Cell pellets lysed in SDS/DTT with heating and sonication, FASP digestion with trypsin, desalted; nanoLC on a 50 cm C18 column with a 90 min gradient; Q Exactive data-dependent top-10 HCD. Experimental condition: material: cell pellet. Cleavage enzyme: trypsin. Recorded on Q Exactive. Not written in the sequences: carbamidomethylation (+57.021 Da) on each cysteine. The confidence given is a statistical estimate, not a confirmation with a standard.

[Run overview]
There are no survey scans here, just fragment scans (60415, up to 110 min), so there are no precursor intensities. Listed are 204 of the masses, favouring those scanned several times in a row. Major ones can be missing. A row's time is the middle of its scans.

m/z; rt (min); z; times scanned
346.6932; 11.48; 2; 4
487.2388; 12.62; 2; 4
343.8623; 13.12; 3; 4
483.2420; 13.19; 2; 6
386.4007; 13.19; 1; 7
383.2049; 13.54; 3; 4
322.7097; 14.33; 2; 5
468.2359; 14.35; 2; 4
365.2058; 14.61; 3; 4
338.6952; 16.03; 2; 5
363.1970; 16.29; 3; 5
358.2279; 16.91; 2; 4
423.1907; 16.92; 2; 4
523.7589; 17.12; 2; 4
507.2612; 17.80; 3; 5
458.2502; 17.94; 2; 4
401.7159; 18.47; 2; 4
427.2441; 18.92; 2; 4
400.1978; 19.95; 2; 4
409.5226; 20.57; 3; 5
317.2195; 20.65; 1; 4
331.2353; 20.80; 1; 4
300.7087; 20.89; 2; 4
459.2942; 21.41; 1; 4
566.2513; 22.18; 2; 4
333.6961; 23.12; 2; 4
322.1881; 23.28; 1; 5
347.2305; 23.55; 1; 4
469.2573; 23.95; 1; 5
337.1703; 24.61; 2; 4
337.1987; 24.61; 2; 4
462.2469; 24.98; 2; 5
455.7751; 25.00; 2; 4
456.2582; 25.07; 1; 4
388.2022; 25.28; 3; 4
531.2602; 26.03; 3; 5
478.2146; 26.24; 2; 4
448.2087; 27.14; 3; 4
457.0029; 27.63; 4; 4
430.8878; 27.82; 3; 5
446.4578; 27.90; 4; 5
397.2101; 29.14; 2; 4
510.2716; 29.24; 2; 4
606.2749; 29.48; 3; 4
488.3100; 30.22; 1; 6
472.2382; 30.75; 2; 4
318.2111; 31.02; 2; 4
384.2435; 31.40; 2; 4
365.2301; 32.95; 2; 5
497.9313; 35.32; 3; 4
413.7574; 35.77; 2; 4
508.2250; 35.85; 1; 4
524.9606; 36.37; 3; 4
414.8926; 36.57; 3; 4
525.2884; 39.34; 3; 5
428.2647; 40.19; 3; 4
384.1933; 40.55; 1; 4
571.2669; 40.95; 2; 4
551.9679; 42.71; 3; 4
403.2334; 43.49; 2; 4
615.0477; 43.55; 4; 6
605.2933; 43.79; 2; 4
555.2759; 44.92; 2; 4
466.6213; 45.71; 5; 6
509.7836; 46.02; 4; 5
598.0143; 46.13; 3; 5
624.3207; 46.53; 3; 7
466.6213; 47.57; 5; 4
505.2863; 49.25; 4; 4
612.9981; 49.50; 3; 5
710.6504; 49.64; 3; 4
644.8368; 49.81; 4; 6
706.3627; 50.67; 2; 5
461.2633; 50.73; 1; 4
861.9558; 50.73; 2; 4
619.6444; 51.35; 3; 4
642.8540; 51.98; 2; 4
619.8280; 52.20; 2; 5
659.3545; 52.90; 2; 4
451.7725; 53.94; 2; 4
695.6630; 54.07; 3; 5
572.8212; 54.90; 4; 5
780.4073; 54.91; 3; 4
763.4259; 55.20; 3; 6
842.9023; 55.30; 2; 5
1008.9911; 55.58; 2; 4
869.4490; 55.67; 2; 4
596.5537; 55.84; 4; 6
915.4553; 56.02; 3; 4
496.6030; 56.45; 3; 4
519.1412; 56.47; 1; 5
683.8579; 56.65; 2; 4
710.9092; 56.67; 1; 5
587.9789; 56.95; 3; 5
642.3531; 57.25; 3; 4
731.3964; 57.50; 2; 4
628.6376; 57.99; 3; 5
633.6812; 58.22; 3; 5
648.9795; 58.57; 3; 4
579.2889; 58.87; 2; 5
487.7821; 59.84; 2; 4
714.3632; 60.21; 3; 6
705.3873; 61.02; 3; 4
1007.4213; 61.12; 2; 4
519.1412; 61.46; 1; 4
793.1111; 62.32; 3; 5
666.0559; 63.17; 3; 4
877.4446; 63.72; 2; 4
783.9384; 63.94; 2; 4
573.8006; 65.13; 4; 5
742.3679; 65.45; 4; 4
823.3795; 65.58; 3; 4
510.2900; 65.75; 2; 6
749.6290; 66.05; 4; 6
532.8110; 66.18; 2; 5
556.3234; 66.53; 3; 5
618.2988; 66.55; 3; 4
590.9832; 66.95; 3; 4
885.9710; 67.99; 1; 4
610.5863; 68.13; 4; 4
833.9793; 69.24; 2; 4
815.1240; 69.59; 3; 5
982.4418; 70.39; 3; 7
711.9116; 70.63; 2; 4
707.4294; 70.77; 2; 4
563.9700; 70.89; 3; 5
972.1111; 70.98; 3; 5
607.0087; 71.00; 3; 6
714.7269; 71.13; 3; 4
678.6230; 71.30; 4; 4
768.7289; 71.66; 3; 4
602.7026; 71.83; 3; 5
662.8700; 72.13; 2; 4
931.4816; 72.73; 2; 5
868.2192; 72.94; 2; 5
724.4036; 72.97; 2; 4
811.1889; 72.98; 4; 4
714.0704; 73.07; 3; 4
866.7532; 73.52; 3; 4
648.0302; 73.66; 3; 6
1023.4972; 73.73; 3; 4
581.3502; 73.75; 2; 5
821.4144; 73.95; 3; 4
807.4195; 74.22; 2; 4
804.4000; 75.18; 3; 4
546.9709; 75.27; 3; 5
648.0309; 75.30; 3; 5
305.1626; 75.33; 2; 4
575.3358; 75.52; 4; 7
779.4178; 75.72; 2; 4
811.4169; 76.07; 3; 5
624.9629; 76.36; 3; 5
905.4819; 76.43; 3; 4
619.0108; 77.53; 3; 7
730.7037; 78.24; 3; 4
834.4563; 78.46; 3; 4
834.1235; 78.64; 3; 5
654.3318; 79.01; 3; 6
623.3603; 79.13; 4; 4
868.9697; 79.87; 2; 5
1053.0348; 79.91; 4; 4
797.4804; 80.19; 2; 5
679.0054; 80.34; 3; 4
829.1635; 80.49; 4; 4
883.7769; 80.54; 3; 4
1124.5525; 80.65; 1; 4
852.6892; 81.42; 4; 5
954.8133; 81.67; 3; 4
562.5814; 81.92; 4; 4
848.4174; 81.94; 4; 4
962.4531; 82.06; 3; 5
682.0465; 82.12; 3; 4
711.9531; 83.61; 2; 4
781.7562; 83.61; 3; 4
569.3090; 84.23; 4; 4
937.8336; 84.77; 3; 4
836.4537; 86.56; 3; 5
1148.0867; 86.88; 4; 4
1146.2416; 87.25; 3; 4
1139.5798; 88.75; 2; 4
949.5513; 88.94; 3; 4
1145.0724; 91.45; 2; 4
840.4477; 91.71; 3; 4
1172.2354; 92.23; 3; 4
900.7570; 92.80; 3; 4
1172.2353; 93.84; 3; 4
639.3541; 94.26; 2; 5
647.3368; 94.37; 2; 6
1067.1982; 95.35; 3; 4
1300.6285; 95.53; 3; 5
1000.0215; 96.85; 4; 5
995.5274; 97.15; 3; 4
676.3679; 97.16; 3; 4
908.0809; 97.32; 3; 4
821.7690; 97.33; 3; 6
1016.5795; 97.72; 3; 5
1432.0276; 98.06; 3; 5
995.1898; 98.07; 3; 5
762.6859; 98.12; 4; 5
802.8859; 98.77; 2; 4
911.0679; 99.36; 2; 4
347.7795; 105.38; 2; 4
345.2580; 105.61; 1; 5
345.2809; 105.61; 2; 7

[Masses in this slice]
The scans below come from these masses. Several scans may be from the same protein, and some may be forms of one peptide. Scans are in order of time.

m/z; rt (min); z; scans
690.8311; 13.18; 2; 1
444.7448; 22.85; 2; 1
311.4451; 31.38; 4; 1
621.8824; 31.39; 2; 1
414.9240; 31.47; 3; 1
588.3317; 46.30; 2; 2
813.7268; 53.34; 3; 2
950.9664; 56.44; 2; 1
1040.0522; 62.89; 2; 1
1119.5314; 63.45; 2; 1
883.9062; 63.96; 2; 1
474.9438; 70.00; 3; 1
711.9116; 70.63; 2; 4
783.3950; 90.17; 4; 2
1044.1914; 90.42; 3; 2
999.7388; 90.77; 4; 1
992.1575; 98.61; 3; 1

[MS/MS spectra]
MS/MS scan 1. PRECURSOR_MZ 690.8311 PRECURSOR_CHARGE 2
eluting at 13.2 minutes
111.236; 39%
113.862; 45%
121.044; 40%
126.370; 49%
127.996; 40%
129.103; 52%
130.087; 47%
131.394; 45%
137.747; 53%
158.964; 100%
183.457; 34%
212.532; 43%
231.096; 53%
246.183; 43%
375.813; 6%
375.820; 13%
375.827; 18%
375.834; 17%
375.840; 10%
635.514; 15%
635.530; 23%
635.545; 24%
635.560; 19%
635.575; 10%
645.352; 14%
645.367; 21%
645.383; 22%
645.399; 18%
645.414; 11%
Matched peaks:
- 246.183: y2 +VK
- 231.096: b2 +TE
- 129.103: y1-H2O
- 130.087: y1-NH3
First choice: TEEGKESGSTEVK - very weak, 35%
From: BMP family ABC transporter substrate-binding protein (FUT82_05920, A0AAE6IST1, Treponema phagedenis), if the peptide is right

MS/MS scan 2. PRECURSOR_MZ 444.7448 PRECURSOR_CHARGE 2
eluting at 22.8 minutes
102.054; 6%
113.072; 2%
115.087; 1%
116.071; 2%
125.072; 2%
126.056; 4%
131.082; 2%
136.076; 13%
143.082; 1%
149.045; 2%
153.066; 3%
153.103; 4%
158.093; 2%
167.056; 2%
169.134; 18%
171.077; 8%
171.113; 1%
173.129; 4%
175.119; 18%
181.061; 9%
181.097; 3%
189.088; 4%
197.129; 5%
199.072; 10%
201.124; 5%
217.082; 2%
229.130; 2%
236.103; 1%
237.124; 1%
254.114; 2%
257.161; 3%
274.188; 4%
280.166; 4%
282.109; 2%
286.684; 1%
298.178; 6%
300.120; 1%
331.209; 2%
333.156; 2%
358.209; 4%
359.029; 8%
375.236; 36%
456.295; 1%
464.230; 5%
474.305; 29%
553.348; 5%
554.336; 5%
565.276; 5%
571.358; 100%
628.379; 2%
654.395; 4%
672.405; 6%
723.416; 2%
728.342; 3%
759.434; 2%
Matched peaks:
- 175.119: y1 +R
- 274.188: y2 +V
- 375.236: y3 +T
- 474.305: y4 +V
- 571.358: y5 +P
- 672.405: y6 +T
- 759.434: y7 +S
- 217.082: b2 +ES
- 158.093: y1-NH3
- 257.161: y2-NH3
- 358.209: y3-NH3
- 456.295: y4-H2O
- 553.348: y5-H2O
- 554.336: y5-NH3
- 654.395: y6-H2O
- 199.072: b2-H2O
- 300.120: b3-H2O
- 102.054: a1
- 189.088: a2
- 169.134: internal PV-CO
- 173.129: internal VT-CO
- 197.129: internal PV
- 201.124: internal VT
- 280.166: internal TPV-H2O
- 298.178: internal TPV
First choice: ESTPVTVR - very strong, 99%
From: BMP family ABC transporter substrate-binding protein (FUT82_05920, A0AAE6IST1, Treponema phagedenis)

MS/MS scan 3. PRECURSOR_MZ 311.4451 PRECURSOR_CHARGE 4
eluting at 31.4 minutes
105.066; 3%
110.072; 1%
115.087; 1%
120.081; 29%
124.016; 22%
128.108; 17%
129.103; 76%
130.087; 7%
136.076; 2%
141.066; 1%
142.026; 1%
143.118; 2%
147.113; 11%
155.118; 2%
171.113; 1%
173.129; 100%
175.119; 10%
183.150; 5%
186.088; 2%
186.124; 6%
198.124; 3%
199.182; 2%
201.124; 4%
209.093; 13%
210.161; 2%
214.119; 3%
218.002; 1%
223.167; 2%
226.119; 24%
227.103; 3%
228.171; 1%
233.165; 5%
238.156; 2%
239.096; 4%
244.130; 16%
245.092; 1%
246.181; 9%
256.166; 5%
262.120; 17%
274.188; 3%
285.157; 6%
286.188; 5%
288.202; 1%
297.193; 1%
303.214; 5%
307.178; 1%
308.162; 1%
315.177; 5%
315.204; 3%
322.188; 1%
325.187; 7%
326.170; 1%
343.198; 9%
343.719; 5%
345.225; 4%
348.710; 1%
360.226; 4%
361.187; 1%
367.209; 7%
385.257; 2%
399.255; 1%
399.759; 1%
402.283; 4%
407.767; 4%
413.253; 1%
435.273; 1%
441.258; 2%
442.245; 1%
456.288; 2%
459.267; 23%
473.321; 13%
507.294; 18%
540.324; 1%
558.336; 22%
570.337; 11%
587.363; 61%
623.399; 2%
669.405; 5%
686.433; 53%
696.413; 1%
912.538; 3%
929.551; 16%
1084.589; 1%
Matched peaks:
- 147.113: y1 +K
- 303.214: y2 +R
- 402.283: y3 +V
- 473.321: y4 +A
- 587.363: y5 +N
- 686.433: y6 +V
- 343.719: y6++
- 407.767: y7++ +K
- 929.551: y8 +D
- 201.124: b2 +SI
- 129.103: y1-H2O
- 130.087: y1-NH3
- 286.188: y2-NH3
- 385.257: y3-NH3
- 570.337: y5-NH3
- 669.405: y6-NH3
- 399.255: y7-NH3++
- 173.129: a2
- 143.118: internal AV-CO
- 171.113: internal AV
- 186.088: internal NA
- 186.124: internal VN-CO
- 214.119: internal VN
- 228.171: internal KV
- 244.130: internal DK
- 285.157: internal VNA
- 343.198: internal DKV
- 413.253: internal KVNA
- 441.258: internal NAVR
First choice: SIIDKVNAVRK - very strong, 99%
From: BMP family ABC transporter substrate-binding protein (FUT82_05920, A0AAE6IST1, Treponema phagedenis)

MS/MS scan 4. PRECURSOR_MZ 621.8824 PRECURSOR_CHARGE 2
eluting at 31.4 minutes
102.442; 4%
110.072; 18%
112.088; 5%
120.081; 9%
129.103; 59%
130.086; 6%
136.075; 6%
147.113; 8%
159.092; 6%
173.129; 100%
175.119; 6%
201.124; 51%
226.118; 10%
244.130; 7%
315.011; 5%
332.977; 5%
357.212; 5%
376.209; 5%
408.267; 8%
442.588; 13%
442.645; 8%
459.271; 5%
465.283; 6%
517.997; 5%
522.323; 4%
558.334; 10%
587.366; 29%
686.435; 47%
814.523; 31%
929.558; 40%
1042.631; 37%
The same neutral mass as scan 3, at another charge and at about the same time. Recurring here: that scan's b2, y1, y5, y6 and y8.
Matched peaks:
- 147.113: y1 +K
- 587.366: y5
- 686.435: y6 +V
- 814.523: y7 +K
- 929.558: y8 +D
- 465.283: y8++
- 1042.631: y9 +I
- 201.124: b2 +SI
- 129.103: y1-H2O
- 130.086: y1-NH3
- 173.129: a2
- 244.130: internal DK
- 357.212: internal IDK
- 112.088: immonium R-NH3
First choice: SIIDKVNAVRK - very strong, 99%
From: BMP family ABC transporter substrate-binding protein (FUT82_05920, A0AAE6IST1, Treponema phagedenis)

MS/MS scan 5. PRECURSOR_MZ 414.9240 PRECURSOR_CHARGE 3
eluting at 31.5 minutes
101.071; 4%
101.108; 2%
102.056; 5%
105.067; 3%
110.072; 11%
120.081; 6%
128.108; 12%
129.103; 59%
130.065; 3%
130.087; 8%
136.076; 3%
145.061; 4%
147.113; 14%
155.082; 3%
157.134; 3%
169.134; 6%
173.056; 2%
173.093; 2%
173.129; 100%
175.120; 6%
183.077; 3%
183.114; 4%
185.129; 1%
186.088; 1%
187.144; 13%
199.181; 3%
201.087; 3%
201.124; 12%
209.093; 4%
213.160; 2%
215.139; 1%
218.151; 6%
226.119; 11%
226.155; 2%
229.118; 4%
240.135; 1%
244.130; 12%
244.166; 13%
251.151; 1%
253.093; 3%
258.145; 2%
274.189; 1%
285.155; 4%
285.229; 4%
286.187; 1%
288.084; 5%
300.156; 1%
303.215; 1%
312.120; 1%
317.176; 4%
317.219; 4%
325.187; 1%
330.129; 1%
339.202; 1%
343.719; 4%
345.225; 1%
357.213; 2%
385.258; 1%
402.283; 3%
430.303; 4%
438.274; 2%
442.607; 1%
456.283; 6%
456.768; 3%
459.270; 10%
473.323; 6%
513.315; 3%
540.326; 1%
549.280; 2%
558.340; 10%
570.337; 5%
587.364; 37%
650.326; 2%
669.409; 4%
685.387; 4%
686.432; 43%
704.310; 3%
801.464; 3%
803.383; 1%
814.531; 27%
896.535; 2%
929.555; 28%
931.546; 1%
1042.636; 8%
Same neutral mass as scan 4, at another charge and at about the same time. Shared peaks include scan 4's b2, y1, y5, y6, y7, y8 and y9.
Matched peaks:
- 147.113: y1 +K
- 303.215: y2 +R
- 402.283: y3 +V
- 473.323: y4 +A
- 587.364: y5 +N
- 686.432: y6 +V
- 343.719: y6++
- 814.531: y7 +K
- 929.555: y8 +D
- 1042.636: y9 +I
- 201.124: b2 +SI
- 129.103: y1-H2O
- 130.087: y1-NH3
- 286.187: y2-NH3
- 385.258: y3-NH3
- 570.337: y5-NH3
- 669.409: y6-NH3
- 456.768: y8-NH3++
- 513.315: y9-NH3++
- 183.114: b2-H2O
- 173.129: a2
- 186.088: internal NA
- 229.118: internal ID
- 244.130: internal DK
- 285.155: internal VNA
- 357.213: internal IDK
- 456.283: internal IDKV
- 101.108: immonium K
First choice: SIIDKVNAVRK - very strong, 99%
From: BMP family ABC transporter substrate-binding protein (FUT82_05920, A0AAE6IST1, Treponema phagedenis)

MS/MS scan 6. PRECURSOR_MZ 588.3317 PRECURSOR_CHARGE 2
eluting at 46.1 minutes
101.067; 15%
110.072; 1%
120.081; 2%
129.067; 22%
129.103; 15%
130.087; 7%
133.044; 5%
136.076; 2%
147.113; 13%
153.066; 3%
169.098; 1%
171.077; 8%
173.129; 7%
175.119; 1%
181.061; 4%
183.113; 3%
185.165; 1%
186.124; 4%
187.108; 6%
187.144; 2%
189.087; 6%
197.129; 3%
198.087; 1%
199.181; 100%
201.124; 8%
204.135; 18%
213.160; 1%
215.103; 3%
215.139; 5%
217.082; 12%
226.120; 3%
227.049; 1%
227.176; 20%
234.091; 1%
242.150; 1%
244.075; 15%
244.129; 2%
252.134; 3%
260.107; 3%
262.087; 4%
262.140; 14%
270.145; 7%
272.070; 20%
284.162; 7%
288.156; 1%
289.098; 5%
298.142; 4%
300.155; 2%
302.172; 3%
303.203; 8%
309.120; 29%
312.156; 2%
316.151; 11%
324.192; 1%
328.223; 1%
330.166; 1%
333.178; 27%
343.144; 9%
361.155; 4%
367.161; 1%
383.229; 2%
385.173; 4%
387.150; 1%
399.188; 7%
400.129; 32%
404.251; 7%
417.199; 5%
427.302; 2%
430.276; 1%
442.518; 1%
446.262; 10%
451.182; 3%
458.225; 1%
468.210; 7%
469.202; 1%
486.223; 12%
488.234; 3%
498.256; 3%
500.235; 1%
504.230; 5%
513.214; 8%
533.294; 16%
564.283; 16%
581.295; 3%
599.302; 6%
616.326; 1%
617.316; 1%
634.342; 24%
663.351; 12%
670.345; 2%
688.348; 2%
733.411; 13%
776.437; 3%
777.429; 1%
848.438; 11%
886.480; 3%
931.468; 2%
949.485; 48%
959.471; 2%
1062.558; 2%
Matched peaks:
- 147.113: y1 +K
- 262.140: y2 +D
- 333.178: y3 +A
- 446.262: y4 +I
- 533.294: y5 +S
- 634.342: y6 +T
- 733.411: y7 +V
- 848.438: y8 +D
- 949.485: y9 +T
- 227.176: b2 +LI
- 328.223: b3 +T
- 129.103: y1-H2O
- 130.087: y1-NH3
- 244.129: y2-H2O
- 316.151: y3-NH3
- 616.326: y6-H2O
- 617.316: y6-NH3
- 931.468: y9-H2O
- 199.181: a2
- 171.077: internal TS-H2O
- 173.129: internal VT-CO
- 183.113: internal VT-H2O
- 187.108: internal DV-CO
- 187.144: internal IT-CO
- 189.087: internal TS
- 197.129: internal IT-H2O
- 201.124: internal VT
- 215.103: internal DV
- 215.139: internal IT
- 217.082: internal TD
- 270.145: internal VTS-H2O
- 284.162: internal TSI-H2O
- 288.156: internal VTS
- 300.155: internal IAD
- 302.172: internal TSI
- 312.156: internal ITD-H2O
- 330.166: internal ITD
- 417.199: internal TDVT
First choice: LITDVTSIADK - very strong, 99%
From: BMP family ABC transporter substrate-binding protein (FUT82_05920, A0AAE6IST1, Treponema phagedenis)

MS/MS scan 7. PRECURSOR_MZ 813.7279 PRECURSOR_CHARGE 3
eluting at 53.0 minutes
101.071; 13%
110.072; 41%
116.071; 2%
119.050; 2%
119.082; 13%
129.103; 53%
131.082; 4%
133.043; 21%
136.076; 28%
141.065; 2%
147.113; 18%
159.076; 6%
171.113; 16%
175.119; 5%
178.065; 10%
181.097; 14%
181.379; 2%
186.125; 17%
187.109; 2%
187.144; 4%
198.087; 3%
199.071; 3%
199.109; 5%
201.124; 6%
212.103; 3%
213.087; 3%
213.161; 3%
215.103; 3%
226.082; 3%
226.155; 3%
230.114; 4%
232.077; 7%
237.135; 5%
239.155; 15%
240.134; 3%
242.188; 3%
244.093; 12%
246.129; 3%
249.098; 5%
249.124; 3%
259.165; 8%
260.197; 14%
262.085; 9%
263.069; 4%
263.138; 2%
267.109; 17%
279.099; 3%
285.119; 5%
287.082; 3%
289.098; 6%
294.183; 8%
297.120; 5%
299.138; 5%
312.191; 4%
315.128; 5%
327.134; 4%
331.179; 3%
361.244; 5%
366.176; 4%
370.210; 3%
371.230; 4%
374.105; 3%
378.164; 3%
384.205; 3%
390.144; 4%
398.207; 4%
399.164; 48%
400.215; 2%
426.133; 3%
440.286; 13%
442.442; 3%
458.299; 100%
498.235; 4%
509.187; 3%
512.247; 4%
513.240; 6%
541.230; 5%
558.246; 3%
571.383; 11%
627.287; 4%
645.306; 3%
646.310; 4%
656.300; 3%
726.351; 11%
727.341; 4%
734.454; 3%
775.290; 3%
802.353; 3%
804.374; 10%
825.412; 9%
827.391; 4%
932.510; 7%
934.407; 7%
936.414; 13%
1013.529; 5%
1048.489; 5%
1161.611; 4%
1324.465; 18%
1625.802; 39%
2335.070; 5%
Matched peaks:
- 147.113: y1 +K
- 260.197: y2 +L
- 361.244: y3 +T
- 458.299: y4 +P
- 571.383: y5 +L
- 734.454: y6 +Y
- 186.125: b2 +GK
- 512.247: b4 +YY
- 627.287: b5 +D
- 726.351: b6 +V
- 825.412: b7 +V
- 129.103: y1-H2O
- 242.188: y2-H2O
- 440.286: y4-H2O
- 932.510: y8-CH4SO
- 331.179: b3-H2O
- 294.183: internal LPT-H2O
- 312.191: internal LPT
- 378.164: internal YDV
- 390.144: internal TCQ
- 426.133: internal DM[Oxidation]Y
- 541.230: internal YYDV
- 101.071: immonium Q
- 133.043: immonium C(cam)
- 136.076: immonium Y
First choice: GKYYDVVTCQTQDM[Oxidation]YLPTLK - very strong, 99%
From: BMP family ABC transporter substrate-binding protein (FUT82_05920, A0AAE6IST1, Treponema phagedenis)

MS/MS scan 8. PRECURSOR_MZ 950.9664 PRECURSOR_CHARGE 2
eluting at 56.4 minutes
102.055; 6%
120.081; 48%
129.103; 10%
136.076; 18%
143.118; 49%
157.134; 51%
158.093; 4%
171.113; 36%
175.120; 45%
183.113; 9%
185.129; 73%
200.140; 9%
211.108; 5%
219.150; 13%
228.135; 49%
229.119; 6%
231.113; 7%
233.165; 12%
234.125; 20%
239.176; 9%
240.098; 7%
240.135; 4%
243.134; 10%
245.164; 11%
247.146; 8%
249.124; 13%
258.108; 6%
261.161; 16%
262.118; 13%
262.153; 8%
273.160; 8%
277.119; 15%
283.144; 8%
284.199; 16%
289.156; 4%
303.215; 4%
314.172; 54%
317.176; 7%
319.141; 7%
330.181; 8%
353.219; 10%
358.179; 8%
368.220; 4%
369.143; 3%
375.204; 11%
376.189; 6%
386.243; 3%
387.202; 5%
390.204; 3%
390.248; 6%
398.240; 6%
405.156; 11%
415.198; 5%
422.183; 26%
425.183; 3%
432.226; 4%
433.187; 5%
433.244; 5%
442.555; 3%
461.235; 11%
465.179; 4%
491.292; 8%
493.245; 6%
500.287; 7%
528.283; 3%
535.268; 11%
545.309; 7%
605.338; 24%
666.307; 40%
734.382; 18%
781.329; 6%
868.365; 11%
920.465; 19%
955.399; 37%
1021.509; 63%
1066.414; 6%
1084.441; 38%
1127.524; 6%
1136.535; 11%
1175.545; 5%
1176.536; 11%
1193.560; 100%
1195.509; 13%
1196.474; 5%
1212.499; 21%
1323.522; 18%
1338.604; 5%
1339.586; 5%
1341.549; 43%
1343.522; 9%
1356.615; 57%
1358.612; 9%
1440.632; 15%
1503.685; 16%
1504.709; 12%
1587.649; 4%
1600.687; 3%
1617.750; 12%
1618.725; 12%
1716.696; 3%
Matched peaks:
- 175.120: y1 +R
- 303.215: y2 +K
- 390.248: y3 +S
- 491.292: y4 +T
- 605.338: y5 +N
- 734.382: y6 +E
- 920.465: y7 +W
- 1021.509: y8 +T
- 1136.535: y9 +D
- 1193.560: y10 +G
- 1356.615: y11 +Y
- 1503.685: y12 +F
- 1617.750: y13 +N
- 171.113: b2 +GI
- 284.199: b3 +L
- 398.240: b4 +N
- 545.309: b5 +F
- 158.093: y1-NH3
- 1175.545: y10-H2O
- 1176.536: y10-NH3
- 1338.604: y11-H2O
- 1339.586: y11-NH3
- 528.283: b5-NH3
- 143.118: a2
- 375.204: internal LNF
- 425.183: internal NFY
- 102.055: immonium E
- 120.081: immonium F
- 136.076: immonium Y
First choice: GILNFYGDTWENTSKR - very strong, 99%
From: BMP family ABC transporter substrate-binding protein (FUT82_05920, A0AAE6IST1, Treponema phagedenis)
Likely co-fragmented peptide: ALEFVEQESSDMICSR/2 at m/z 950.93, with b2 185.129, y2 262.153, b3 314.172, y3 422.183, y4 535.268, y5 666.307, y7 868.365, y8 955.399, y9 1084.441, y10 1212.499, y11 1341.549

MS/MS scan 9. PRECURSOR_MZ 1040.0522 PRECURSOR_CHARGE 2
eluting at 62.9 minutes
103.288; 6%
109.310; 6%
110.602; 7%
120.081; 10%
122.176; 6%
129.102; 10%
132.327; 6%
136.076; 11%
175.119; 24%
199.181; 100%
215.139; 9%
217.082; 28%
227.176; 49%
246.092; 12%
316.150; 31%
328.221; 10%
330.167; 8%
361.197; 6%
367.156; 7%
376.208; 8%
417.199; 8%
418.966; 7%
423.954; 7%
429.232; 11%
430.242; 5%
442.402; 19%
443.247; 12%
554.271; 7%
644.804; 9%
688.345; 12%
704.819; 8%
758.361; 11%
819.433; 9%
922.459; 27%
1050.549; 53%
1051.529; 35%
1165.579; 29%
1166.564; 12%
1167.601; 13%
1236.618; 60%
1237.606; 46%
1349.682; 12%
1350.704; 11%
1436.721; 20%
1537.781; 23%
Against scan 6, this peptide measures about 903.44 Da heavier. Recurring here: scan 6's b2 and b3. Shifted by that mass: that scan's y1 to 1050.549 (y9 here), y2 to 1165.579 (y10 here), y3 to 1236.618 (y11 here), y4 to 1349.682 (y12 here), y5 to 1436.721 (y13 here).
Matched peaks:
- 175.119: y1 +R
- 361.197: y2 +W
- 688.345: y6
- 922.459: y8 +SF
- 1050.549: y9 +K
- 1165.579: y10 +D
- 1236.618: y11 +A
- 1349.682: y12 +I
- 1436.721: y13 +S
- 1537.781: y14 +T
- 227.176: b2 +LI
- 328.221: b3 +T
- 443.247: b4 +D
- 199.181: a2
- 215.139: internal IT
- 217.082: internal TD
- 316.150: internal TDV
- 330.167: internal ITD
- 417.199: internal TDVT
- 429.232: internal ITDV
- 120.081: immonium F
First choice: LITDVTSIADKSFNAAAWR - very strong, 99%
From: BMP family ABC transporter substrate-binding protein (FUT82_05920, A0AAE6IST1, Treponema phagedenis)

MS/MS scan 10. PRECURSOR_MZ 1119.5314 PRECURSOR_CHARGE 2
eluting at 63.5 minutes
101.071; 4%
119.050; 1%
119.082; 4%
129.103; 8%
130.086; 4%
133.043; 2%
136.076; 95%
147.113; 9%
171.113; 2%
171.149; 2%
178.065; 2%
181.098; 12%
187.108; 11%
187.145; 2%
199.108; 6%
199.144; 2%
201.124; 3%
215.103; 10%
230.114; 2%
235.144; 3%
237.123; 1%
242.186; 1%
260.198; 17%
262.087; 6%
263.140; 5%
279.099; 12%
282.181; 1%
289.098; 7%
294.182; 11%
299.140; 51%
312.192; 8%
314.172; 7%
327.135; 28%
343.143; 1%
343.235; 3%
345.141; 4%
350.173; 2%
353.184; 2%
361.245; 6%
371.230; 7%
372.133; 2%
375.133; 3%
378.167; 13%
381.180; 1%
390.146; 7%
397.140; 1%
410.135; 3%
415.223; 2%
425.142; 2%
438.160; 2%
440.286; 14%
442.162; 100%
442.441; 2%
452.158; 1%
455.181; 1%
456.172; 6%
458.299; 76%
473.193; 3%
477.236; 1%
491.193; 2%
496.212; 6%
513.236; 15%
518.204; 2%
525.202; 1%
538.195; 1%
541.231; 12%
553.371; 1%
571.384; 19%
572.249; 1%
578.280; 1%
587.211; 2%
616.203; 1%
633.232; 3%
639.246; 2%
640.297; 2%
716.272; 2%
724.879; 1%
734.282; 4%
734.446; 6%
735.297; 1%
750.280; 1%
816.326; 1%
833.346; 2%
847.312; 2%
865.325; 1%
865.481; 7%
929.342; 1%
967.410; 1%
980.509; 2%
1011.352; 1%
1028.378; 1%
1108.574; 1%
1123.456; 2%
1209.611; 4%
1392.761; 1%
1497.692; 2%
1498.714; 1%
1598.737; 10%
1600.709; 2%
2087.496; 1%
Against scan 7, the neutral mass is about 201.11 Da lighter. Recurring here: that scan's y1, y2, y3, y4, y5 and y6.
Matched peaks:
- 147.113: y1 +K
- 260.198: y2 +L
- 361.245: y3 +T
- 458.299: y4 +P
- 571.384: y5 +L
- 734.446: y6 +Y
- 865.481: y7 +M
- 980.509: y8 +D
- 1108.574: y9 +Q
- 1209.611: y10 +T
- 327.135: b2 +YY
- 442.162: b3 +D
- 541.231: b4 +V
- 640.297: b5 +V
- 129.103: y1-H2O
- 130.086: y1-NH3
- 242.186: y2-H2O
- 343.235: y3-H2O
- 440.286: y4-H2O
- 553.371: y5-H2O
- 299.140: a2
- 513.236: a4
- 171.113: internal PT-CO
- 171.149: internal VV-CO
- 181.098: internal PT-H2O
- 187.108: internal DV-CO
- 199.108: internal PT
- 199.144: internal VV
- 201.124: internal VT
- 215.103: internal DV
- 230.114: internal QT
- 262.087: internal TC
- 279.099: internal YD
- 289.098: internal CQ
- 294.182: internal LPT-H2O
- 312.192: internal LPT
- 314.172: internal DVV
- 345.141: internal TQD
- 372.133: internal TCQ-H2O
- 375.133: internal QDM
- 378.167: internal YDV
- 390.146: internal TCQ
- 477.236: internal YDVV
- 491.193: internal TCQT
- 518.204: internal CQTQ
- 538.195: internal QDMY
- 101.071: immonium Q
- 133.043: immonium C(cam)
- 136.076: immonium Y
First choice: YYDVVTCQTQDMYLPTLK - very strong, 99%
From: BMP family ABC transporter substrate-binding protein (FUT82_05920, A0AAE6IST1, Treponema phagedenis)

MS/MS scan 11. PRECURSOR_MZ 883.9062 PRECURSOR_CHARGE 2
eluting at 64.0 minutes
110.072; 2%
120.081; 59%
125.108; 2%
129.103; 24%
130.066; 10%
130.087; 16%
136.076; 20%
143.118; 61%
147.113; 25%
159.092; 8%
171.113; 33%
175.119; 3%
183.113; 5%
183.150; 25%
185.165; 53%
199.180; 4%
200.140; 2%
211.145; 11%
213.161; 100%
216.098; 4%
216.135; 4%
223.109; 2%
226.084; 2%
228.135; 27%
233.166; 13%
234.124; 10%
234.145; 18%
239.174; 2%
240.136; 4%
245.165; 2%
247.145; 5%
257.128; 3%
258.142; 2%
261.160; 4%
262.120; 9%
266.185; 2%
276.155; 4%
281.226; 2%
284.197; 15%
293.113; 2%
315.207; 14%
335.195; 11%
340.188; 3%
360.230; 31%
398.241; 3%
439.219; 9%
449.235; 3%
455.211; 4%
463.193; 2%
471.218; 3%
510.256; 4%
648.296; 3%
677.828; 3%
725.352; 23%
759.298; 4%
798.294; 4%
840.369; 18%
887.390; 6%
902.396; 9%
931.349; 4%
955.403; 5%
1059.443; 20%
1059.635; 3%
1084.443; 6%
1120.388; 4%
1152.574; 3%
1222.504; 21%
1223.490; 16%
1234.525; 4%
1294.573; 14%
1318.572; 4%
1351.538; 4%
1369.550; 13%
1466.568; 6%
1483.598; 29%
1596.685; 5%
Compared with scan 8, the neutral mass is about 134.12 Da lighter. The peaks in common include scan 8's b2, b3 and b4. Moved by the same mass: scan 8's y8 to 887.390 (y7 here), y10 to 1059.443 (y9 here), y11 to 1222.504 (y10 here), y13 to 1483.598 (y12 here).
Matched peaks:
- 147.113: y1 +K
- 234.145: y2 +S
- 335.195: y3 +T
- 449.235: y4 +N
- 887.390: y7 +TWE[Cation:Na]
- 1059.443: y9 +GD
- 1222.504: y10 +Y
- 1483.598: y12 +NF
- 1596.685: y13 +L
- 171.113: b2 +GI
- 284.197: b3 +L
- 398.241: b4 +N
- 1318.572: b11
- 129.103: y1-H2O
- 130.087: y1-NH3
- 216.135: y2-H2O
- 1466.568: y12-NH3
- 266.185: b3-H2O
- 143.118: a2
- 200.140: internal LN-CO
- 216.098: internal NT
- 228.135: internal LN
- 234.124: internal NF-CO
- 262.120: internal NF
- 120.081: immonium F
- 136.076: immonium Y
- 159.092: immonium W
First choice: GILNFYGDTWENTSK + a sodium ion in place of a proton (+21.982 Da) (site open) - strong, 90%
From: BMP family ABC transporter substrate-binding protein (FUT82_05920, A0AAE6IST1, Treponema phagedenis)

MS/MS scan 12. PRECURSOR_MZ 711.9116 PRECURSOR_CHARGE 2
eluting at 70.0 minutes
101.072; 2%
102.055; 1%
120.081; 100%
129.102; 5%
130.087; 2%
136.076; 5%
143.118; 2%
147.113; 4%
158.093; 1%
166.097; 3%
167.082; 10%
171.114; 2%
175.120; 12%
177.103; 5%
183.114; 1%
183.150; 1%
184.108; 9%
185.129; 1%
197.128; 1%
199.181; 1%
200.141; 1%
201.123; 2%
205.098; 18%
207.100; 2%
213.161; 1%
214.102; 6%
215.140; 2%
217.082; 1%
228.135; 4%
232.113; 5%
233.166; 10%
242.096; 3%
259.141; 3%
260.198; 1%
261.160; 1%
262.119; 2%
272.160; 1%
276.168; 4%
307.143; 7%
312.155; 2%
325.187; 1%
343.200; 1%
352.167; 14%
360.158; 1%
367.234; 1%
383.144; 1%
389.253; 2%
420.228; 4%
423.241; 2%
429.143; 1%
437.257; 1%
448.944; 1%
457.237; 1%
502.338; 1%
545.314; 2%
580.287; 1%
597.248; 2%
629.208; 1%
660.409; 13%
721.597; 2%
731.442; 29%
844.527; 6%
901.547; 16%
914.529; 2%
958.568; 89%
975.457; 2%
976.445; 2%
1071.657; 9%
Matched peaks:
- 175.120: y1 +R
- 276.168: y2 +T
- 389.253: y3 +I
- 502.338: y4 +I
- 660.409: y6 +GT
- 731.442: y7 +A
- 844.527: y8 +I
- 901.547: y9 +G
- 958.568: y10 +G
- 1071.657: y11 +I
- 205.098: b2 +FG
- 352.167: b3 +F
- 158.093: y1-NH3
- 259.141: y2-NH3
- 177.103: a2
- 143.118: internal IG-CO
- 171.114: internal IG
- 185.129: internal IA
- 197.128: internal TI-H2O
- 215.140: internal TI
- 228.135: internal IGG
- 233.166: internal FI-CO
- 261.160: internal FI
- 272.160: internal GTI
- 343.200: internal IAGT
- 120.081: immonium F
First choice: FGFIGGIAGTIITR - very strong, 99%
From: BMP family ABC transporter substrate-binding protein (FUT82_05920, A0AAE6IST1, Treponema phagedenis)

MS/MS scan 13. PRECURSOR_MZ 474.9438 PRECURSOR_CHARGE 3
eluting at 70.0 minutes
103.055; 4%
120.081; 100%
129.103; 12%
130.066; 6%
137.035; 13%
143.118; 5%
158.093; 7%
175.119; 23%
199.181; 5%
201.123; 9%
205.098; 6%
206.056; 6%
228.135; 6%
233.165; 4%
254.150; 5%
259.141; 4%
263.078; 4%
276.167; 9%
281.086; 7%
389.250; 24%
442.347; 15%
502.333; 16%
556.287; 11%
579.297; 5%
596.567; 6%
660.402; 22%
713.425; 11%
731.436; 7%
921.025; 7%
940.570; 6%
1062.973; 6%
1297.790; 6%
Same neutral mass as scan 12, in a different charge state and at about the same time. Recurring here: scan 12's b2, y1, y2, y3, y4, y6 and y7.
Matched peaks:
- 175.119: y1 +R
- 276.167: y2 +T
- 389.250: y3 +I
- 502.333: y4 +I
- 660.402: y6 +GT
- 731.436: y7 +A
- 205.098: b2 +FG
- 579.297: b6
- 158.093: y1-NH3
- 259.141: y2-NH3
- 713.425: y7-H2O
- 940.570: y10-H2O
- 228.135: internal IGG
- 120.081: immonium F
First choice: FGFIGGIAGTIITR - very strong, 99%
From: BMP family ABC transporter substrate-binding protein (FUT82_05920, A0AAE6IST1, Treponema phagedenis)

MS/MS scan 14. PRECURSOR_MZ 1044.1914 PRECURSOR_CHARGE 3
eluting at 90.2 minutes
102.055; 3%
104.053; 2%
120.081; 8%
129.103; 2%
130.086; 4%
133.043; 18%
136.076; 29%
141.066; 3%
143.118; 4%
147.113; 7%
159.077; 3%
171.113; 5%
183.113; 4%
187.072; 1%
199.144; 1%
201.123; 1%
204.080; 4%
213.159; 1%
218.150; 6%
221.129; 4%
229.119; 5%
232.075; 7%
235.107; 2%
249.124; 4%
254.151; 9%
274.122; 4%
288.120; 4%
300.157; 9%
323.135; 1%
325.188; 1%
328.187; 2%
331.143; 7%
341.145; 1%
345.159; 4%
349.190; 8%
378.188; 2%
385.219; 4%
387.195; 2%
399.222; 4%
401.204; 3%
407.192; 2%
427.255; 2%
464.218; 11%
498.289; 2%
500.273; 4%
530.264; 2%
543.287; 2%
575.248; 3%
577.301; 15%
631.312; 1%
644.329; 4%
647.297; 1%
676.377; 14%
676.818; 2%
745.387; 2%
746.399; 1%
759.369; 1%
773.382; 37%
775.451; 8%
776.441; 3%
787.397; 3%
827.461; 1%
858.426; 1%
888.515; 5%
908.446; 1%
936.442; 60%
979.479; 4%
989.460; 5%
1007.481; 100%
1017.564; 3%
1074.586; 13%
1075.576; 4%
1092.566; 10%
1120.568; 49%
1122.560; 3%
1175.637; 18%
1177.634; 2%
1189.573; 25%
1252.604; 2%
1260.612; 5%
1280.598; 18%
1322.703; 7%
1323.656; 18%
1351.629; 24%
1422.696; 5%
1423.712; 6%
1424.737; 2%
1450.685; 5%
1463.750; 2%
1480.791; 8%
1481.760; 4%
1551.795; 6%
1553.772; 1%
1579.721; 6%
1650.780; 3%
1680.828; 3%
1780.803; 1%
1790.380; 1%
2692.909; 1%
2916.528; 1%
Matched peaks:
- 147.113: y1 +K
- 218.150: y2 +A
- 349.190: y3 +M
- 464.218: y4 +D
- 577.301: y5 +L
- 676.377: y6 +V
- 888.515: y8 +IV
- 1017.564: y9 +E
- 1074.586: y10 +G
- 1175.637: y11 +T
- 1322.703: y12 +F
- 1480.791: y14 +GT
- 1551.795: y15 +A
- 1680.828: y16 +E
- 385.219: b3 +RVE
- 543.287: b5 +SA
- 644.329: b6 +T
- 773.382: b7 +E
- 387.195: b7++
- 936.442: b8 +Y
- 1007.481: b9 +A
- 1120.568: b10 +L
- 1280.598: b11 +C
- 1351.629: b12 +A
- 1450.685: b13 +V
- 1579.721: b14 +E
- 1650.780: b15 +A
- 129.103: y1-H2O
- 130.086: y1-NH3
- 201.123: y2-NH3
- 500.273: y9-H2O++
- 1463.750: y14-NH3
- 378.188: b7-H2O++
- 989.460: b9-H2O
- 745.387: a7
- 908.446: a8
- 979.479: a9
- 1092.566: a10
- 1252.604: a11
- 1422.696: a13
- 141.066: internal SA-H2O
- 143.118: internal AV-CO
- 159.077: internal SA
- 171.113: internal AV
- 187.072: internal GE
- 199.144: internal VV
- 204.080: internal CA-CO
- 213.159: internal IV
- 221.129: internal TF-CO
- 229.119: internal VE
- 232.075: internal CA
- 235.107: internal YA
- 249.124: internal TF
- 274.122: internal LC
- 288.120: internal ESA
- 300.157: internal AVE
- 328.187: internal VLD
- 331.143: internal CAV
- 345.159: internal ALC
- 399.222: internal GEIV
- 401.204: internal TGEI
- 407.192: internal GTFT
- 427.255: internal VVLD
- 102.055: immonium E
- 104.053: immonium M
- 120.081: immonium F
- 133.043: immonium C(cam)
- 136.076: immonium Y
- 1423.712: a13 isotope
First choice: RVESATEYALCAVEAGTFTGEIVVLDMAK - very strong, 99%
From: BMP family ABC transporter substrate-binding protein (FUT82_05920, A0AAE6IST1, Treponema phagedenis)

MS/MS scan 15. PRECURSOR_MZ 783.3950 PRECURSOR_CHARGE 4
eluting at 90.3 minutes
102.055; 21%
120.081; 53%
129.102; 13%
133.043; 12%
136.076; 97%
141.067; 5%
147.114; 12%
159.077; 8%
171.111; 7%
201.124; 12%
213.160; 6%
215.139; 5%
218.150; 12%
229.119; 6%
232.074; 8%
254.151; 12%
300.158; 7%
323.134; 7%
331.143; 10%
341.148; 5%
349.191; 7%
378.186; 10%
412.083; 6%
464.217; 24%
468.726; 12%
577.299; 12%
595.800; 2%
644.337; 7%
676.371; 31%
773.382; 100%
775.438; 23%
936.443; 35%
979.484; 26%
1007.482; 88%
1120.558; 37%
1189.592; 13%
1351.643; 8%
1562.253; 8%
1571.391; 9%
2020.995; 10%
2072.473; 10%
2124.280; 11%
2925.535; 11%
Same neutral mass as scan 14, at another charge and at about the same time. Shared peaks include that scan's b10, b12, y1, y2, y3, y4, y5 and y6.
Matched peaks:
- 147.114: y1 +K
- 218.150: y2 +A
- 349.191: y3 +M
- 464.217: y4 +D
- 577.299: y5 +L
- 676.371: y6 +V
- 775.438: y7 +V
- 644.337: b6
- 773.382: b7 +E
- 936.443: b8 +Y
- 468.726: b8++
- 1007.482: b9 +A
- 1120.558: b10 +L
- 1351.643: b12 +CA
- 129.102: y1-H2O
- 201.124: y2-NH3
- 378.186: b7-H2O++
- 979.484: a9
- 141.067: internal SA-H2O
- 159.077: internal SA
- 171.111: internal AV
- 213.160: internal IV
- 229.119: internal VE
- 232.074: internal CA
- 300.158: internal AVE
- 331.143: internal CAV
- 102.055: immonium E
- 120.081: immonium F
- 133.043: immonium C(cam)
- 136.076: immonium Y
First choice: RVESATEYALCAVEAGTFTGEIVVLDMAK - strong, 90%
From: BMP family ABC transporter substrate-binding protein (FUT82_05920, A0AAE6IST1, Treponema phagedenis)

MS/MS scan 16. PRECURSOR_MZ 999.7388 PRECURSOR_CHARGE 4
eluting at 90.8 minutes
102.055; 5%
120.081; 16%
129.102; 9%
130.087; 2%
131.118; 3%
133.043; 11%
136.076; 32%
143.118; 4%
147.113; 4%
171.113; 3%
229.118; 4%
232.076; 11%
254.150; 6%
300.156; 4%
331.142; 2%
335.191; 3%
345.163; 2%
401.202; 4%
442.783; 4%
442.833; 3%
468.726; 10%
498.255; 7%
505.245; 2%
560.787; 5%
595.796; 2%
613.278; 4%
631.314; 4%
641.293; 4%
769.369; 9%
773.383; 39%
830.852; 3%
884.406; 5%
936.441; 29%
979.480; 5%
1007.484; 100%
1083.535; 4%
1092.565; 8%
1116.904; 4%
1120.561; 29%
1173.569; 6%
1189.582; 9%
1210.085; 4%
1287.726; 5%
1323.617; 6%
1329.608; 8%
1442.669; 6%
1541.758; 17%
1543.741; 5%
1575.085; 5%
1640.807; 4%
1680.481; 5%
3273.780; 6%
Relative to scan 14, the neutral mass is about 865.37 Da heavier. Recurring here: that scan's b7, b8, b9, b10 and y1. Moved by the same mass: scan 14's y2 to 1083.535 (y10 here), y4 to 1329.608 (y12 here), y5 to 1442.669 (y13 here), y6 to 1541.758 (y14 here).
Matched peaks:
- 147.113: y1 +K
- 335.191: y3 +ST
- 498.255: y4 +Y
- 613.278: y5 +D
- 769.369: y7 +GV
- 884.406: y8 +D
- 1083.535: y10 +AK
- 1329.608: y12 +DM
- 1442.669: y13 +L
- 1541.758: y14 +V
- 1640.807: y15 +V
- 1173.569: y22++
- 773.383: b7
- 936.441: b8 +Y
- 468.726: b8++
- 1007.484: b9 +A
- 1120.561: b10 +L
- 560.787: b10++
- 129.102: y1-H2O
- 130.087: y1-NH3
- 120.081: b2-NH3++
- 979.480: a9
- 1092.565: a10
- 143.118: internal AV-CO
- 171.113: internal AV
- 229.118: internal VE
- 232.076: internal CA
- 300.156: internal AVE
- 331.142: internal CAV
- 401.202: internal TGEI
- 102.055: immonium E
- 133.043: immonium C(cam)
- 136.076: immonium Y
First choice: RVESATEYALCAVEAGTFTGEIVVLDMAKDGVDYSTK - strong, 90%
From: BMP family ABC transporter substrate-binding protein (FUT82_05920, A0AAE6IST1, Treponema phagedenis)

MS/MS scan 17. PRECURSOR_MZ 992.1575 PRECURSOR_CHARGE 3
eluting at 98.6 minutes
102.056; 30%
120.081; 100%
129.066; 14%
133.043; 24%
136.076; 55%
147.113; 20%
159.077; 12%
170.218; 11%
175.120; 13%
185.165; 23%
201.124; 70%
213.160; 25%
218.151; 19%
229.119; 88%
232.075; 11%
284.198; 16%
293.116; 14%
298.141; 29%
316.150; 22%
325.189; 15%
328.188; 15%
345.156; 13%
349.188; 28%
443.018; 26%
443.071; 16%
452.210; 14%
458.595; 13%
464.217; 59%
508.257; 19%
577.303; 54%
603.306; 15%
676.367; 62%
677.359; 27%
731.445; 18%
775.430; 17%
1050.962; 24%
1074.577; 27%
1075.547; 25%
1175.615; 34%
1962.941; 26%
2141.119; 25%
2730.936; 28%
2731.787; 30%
Compared with scan 15, the neutral mass is about 156.10 Da lighter. Recurring here: that scan's y1, y2, y3, y4, y5, y6 and y7.
Matched peaks:
- 147.113: y1 +K
- 218.151: y2 +A
- 349.188: y3 +M
- 464.217: y4 +D
- 577.303: y5 +L
- 676.367: y6 +V
- 775.430: y7 +V
- 1074.577: y10 +GEI
- 1175.615: y11 +T
- 229.119: b2 +VE
- 316.150: b3 +S
- 298.141: b3-H2O
- 201.124: a2
- 129.066: internal AG
- 159.077: internal SA
- 185.165: internal IV-CO
- 213.160: internal IV
- 232.075: internal CA
- 328.188: internal VLD
- 345.156: internal ALC
- 102.056: immonium E
- 120.081: immonium F
- 133.043: immonium C(cam)
- 136.076: immonium Y
First choice: VESATEYALCAVEAGTFTGEIVVLDMAK - strong, 90%
From: BMP family ABC transporter substrate-binding protein (FUT82_05920, A0AAE6IST1, Treponema phagedenis)

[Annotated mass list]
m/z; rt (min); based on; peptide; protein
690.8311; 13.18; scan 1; TEEGKESGSTEVK (only a guess); BMP family ABC transporter substrate-binding protein (A0AAE6IST1), if the peptide is right
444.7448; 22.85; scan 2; ESTPVTVR; BMP family ABC transporter substrate-binding protein (A0AAE6IST1)
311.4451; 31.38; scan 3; SIIDKVNAVRK; BMP family ABC transporter substrate-binding protein (A0AAE6IST1)
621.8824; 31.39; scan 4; SIIDKVNAVRK; BMP family ABC transporter substrate-binding protein (A0AAE6IST1)
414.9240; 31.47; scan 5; SIIDKVNAVRK; BMP family ABC transporter substrate-binding protein (A0AAE6IST1)
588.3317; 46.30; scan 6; LITDVTSIADK; BMP family ABC transporter substrate-binding protein (A0AAE6IST1)
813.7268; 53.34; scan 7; GKYYDVVTCQTQDM[Oxidation]YLPTLK; BMP family ABC transporter substrate-binding protein (A0AAE6IST1)
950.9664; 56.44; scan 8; GILNFYGDTWENTSKR; BMP family ABC transporter substrate-binding protein (A0AAE6IST1)
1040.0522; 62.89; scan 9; LITDVTSIADKSFNAAAWR; BMP family ABC transporter substrate-binding protein (A0AAE6IST1)
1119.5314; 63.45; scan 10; YYDVVTCQTQDMYLPTLK; BMP family ABC transporter substrate-binding protein (A0AAE6IST1)
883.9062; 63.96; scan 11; GILNFYGDTWENTSK and a sodium ion in place of a proton (+21.982 Da), position not fixed by the fragments; BMP family ABC transporter substrate-binding protein (A0AAE6IST1)
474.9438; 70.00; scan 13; FGFIGGIAGTIITR; BMP family ABC transporter substrate-binding protein (A0AAE6IST1)
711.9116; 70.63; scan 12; FGFIGGIAGTIITR; BMP family ABC transporter substrate-binding protein (A0AAE6IST1)
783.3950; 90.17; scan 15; RVESATEYALCAVEAGTFTGEIVVLDMAK; BMP family ABC transporter substrate-binding protein (A0AAE6IST1)
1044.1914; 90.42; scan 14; RVESATEYALCAVEAGTFTGEIVVLDMAK; BMP family ABC transporter substrate-binding protein (A0AAE6IST1)
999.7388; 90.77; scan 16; RVESATEYALCAVEAGTFTGEIVVLDMAKDGVDYSTK; BMP family ABC transporter substrate-binding protein (A0AAE6IST1)
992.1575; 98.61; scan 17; VESATEYALCAVEAGTFTGEIVVLDMAK; BMP family ABC transporter substrate-binding protein (A0AAE6IST1)

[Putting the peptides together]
- Scans 2, 3, 4, 5, 6, 7, 8, 9, 10, 11, 12, 13, 14, 15, 16 and 17: 12 peptides of BMP family ABC transporter substrate-binding protein (FUT82_05920, A0AAE6IST1, Treponema phagedenis). These scans cover residues 38-100, 178-191, 292-328 and 335-345 of its 377 residues. Scan 1 may belong here too.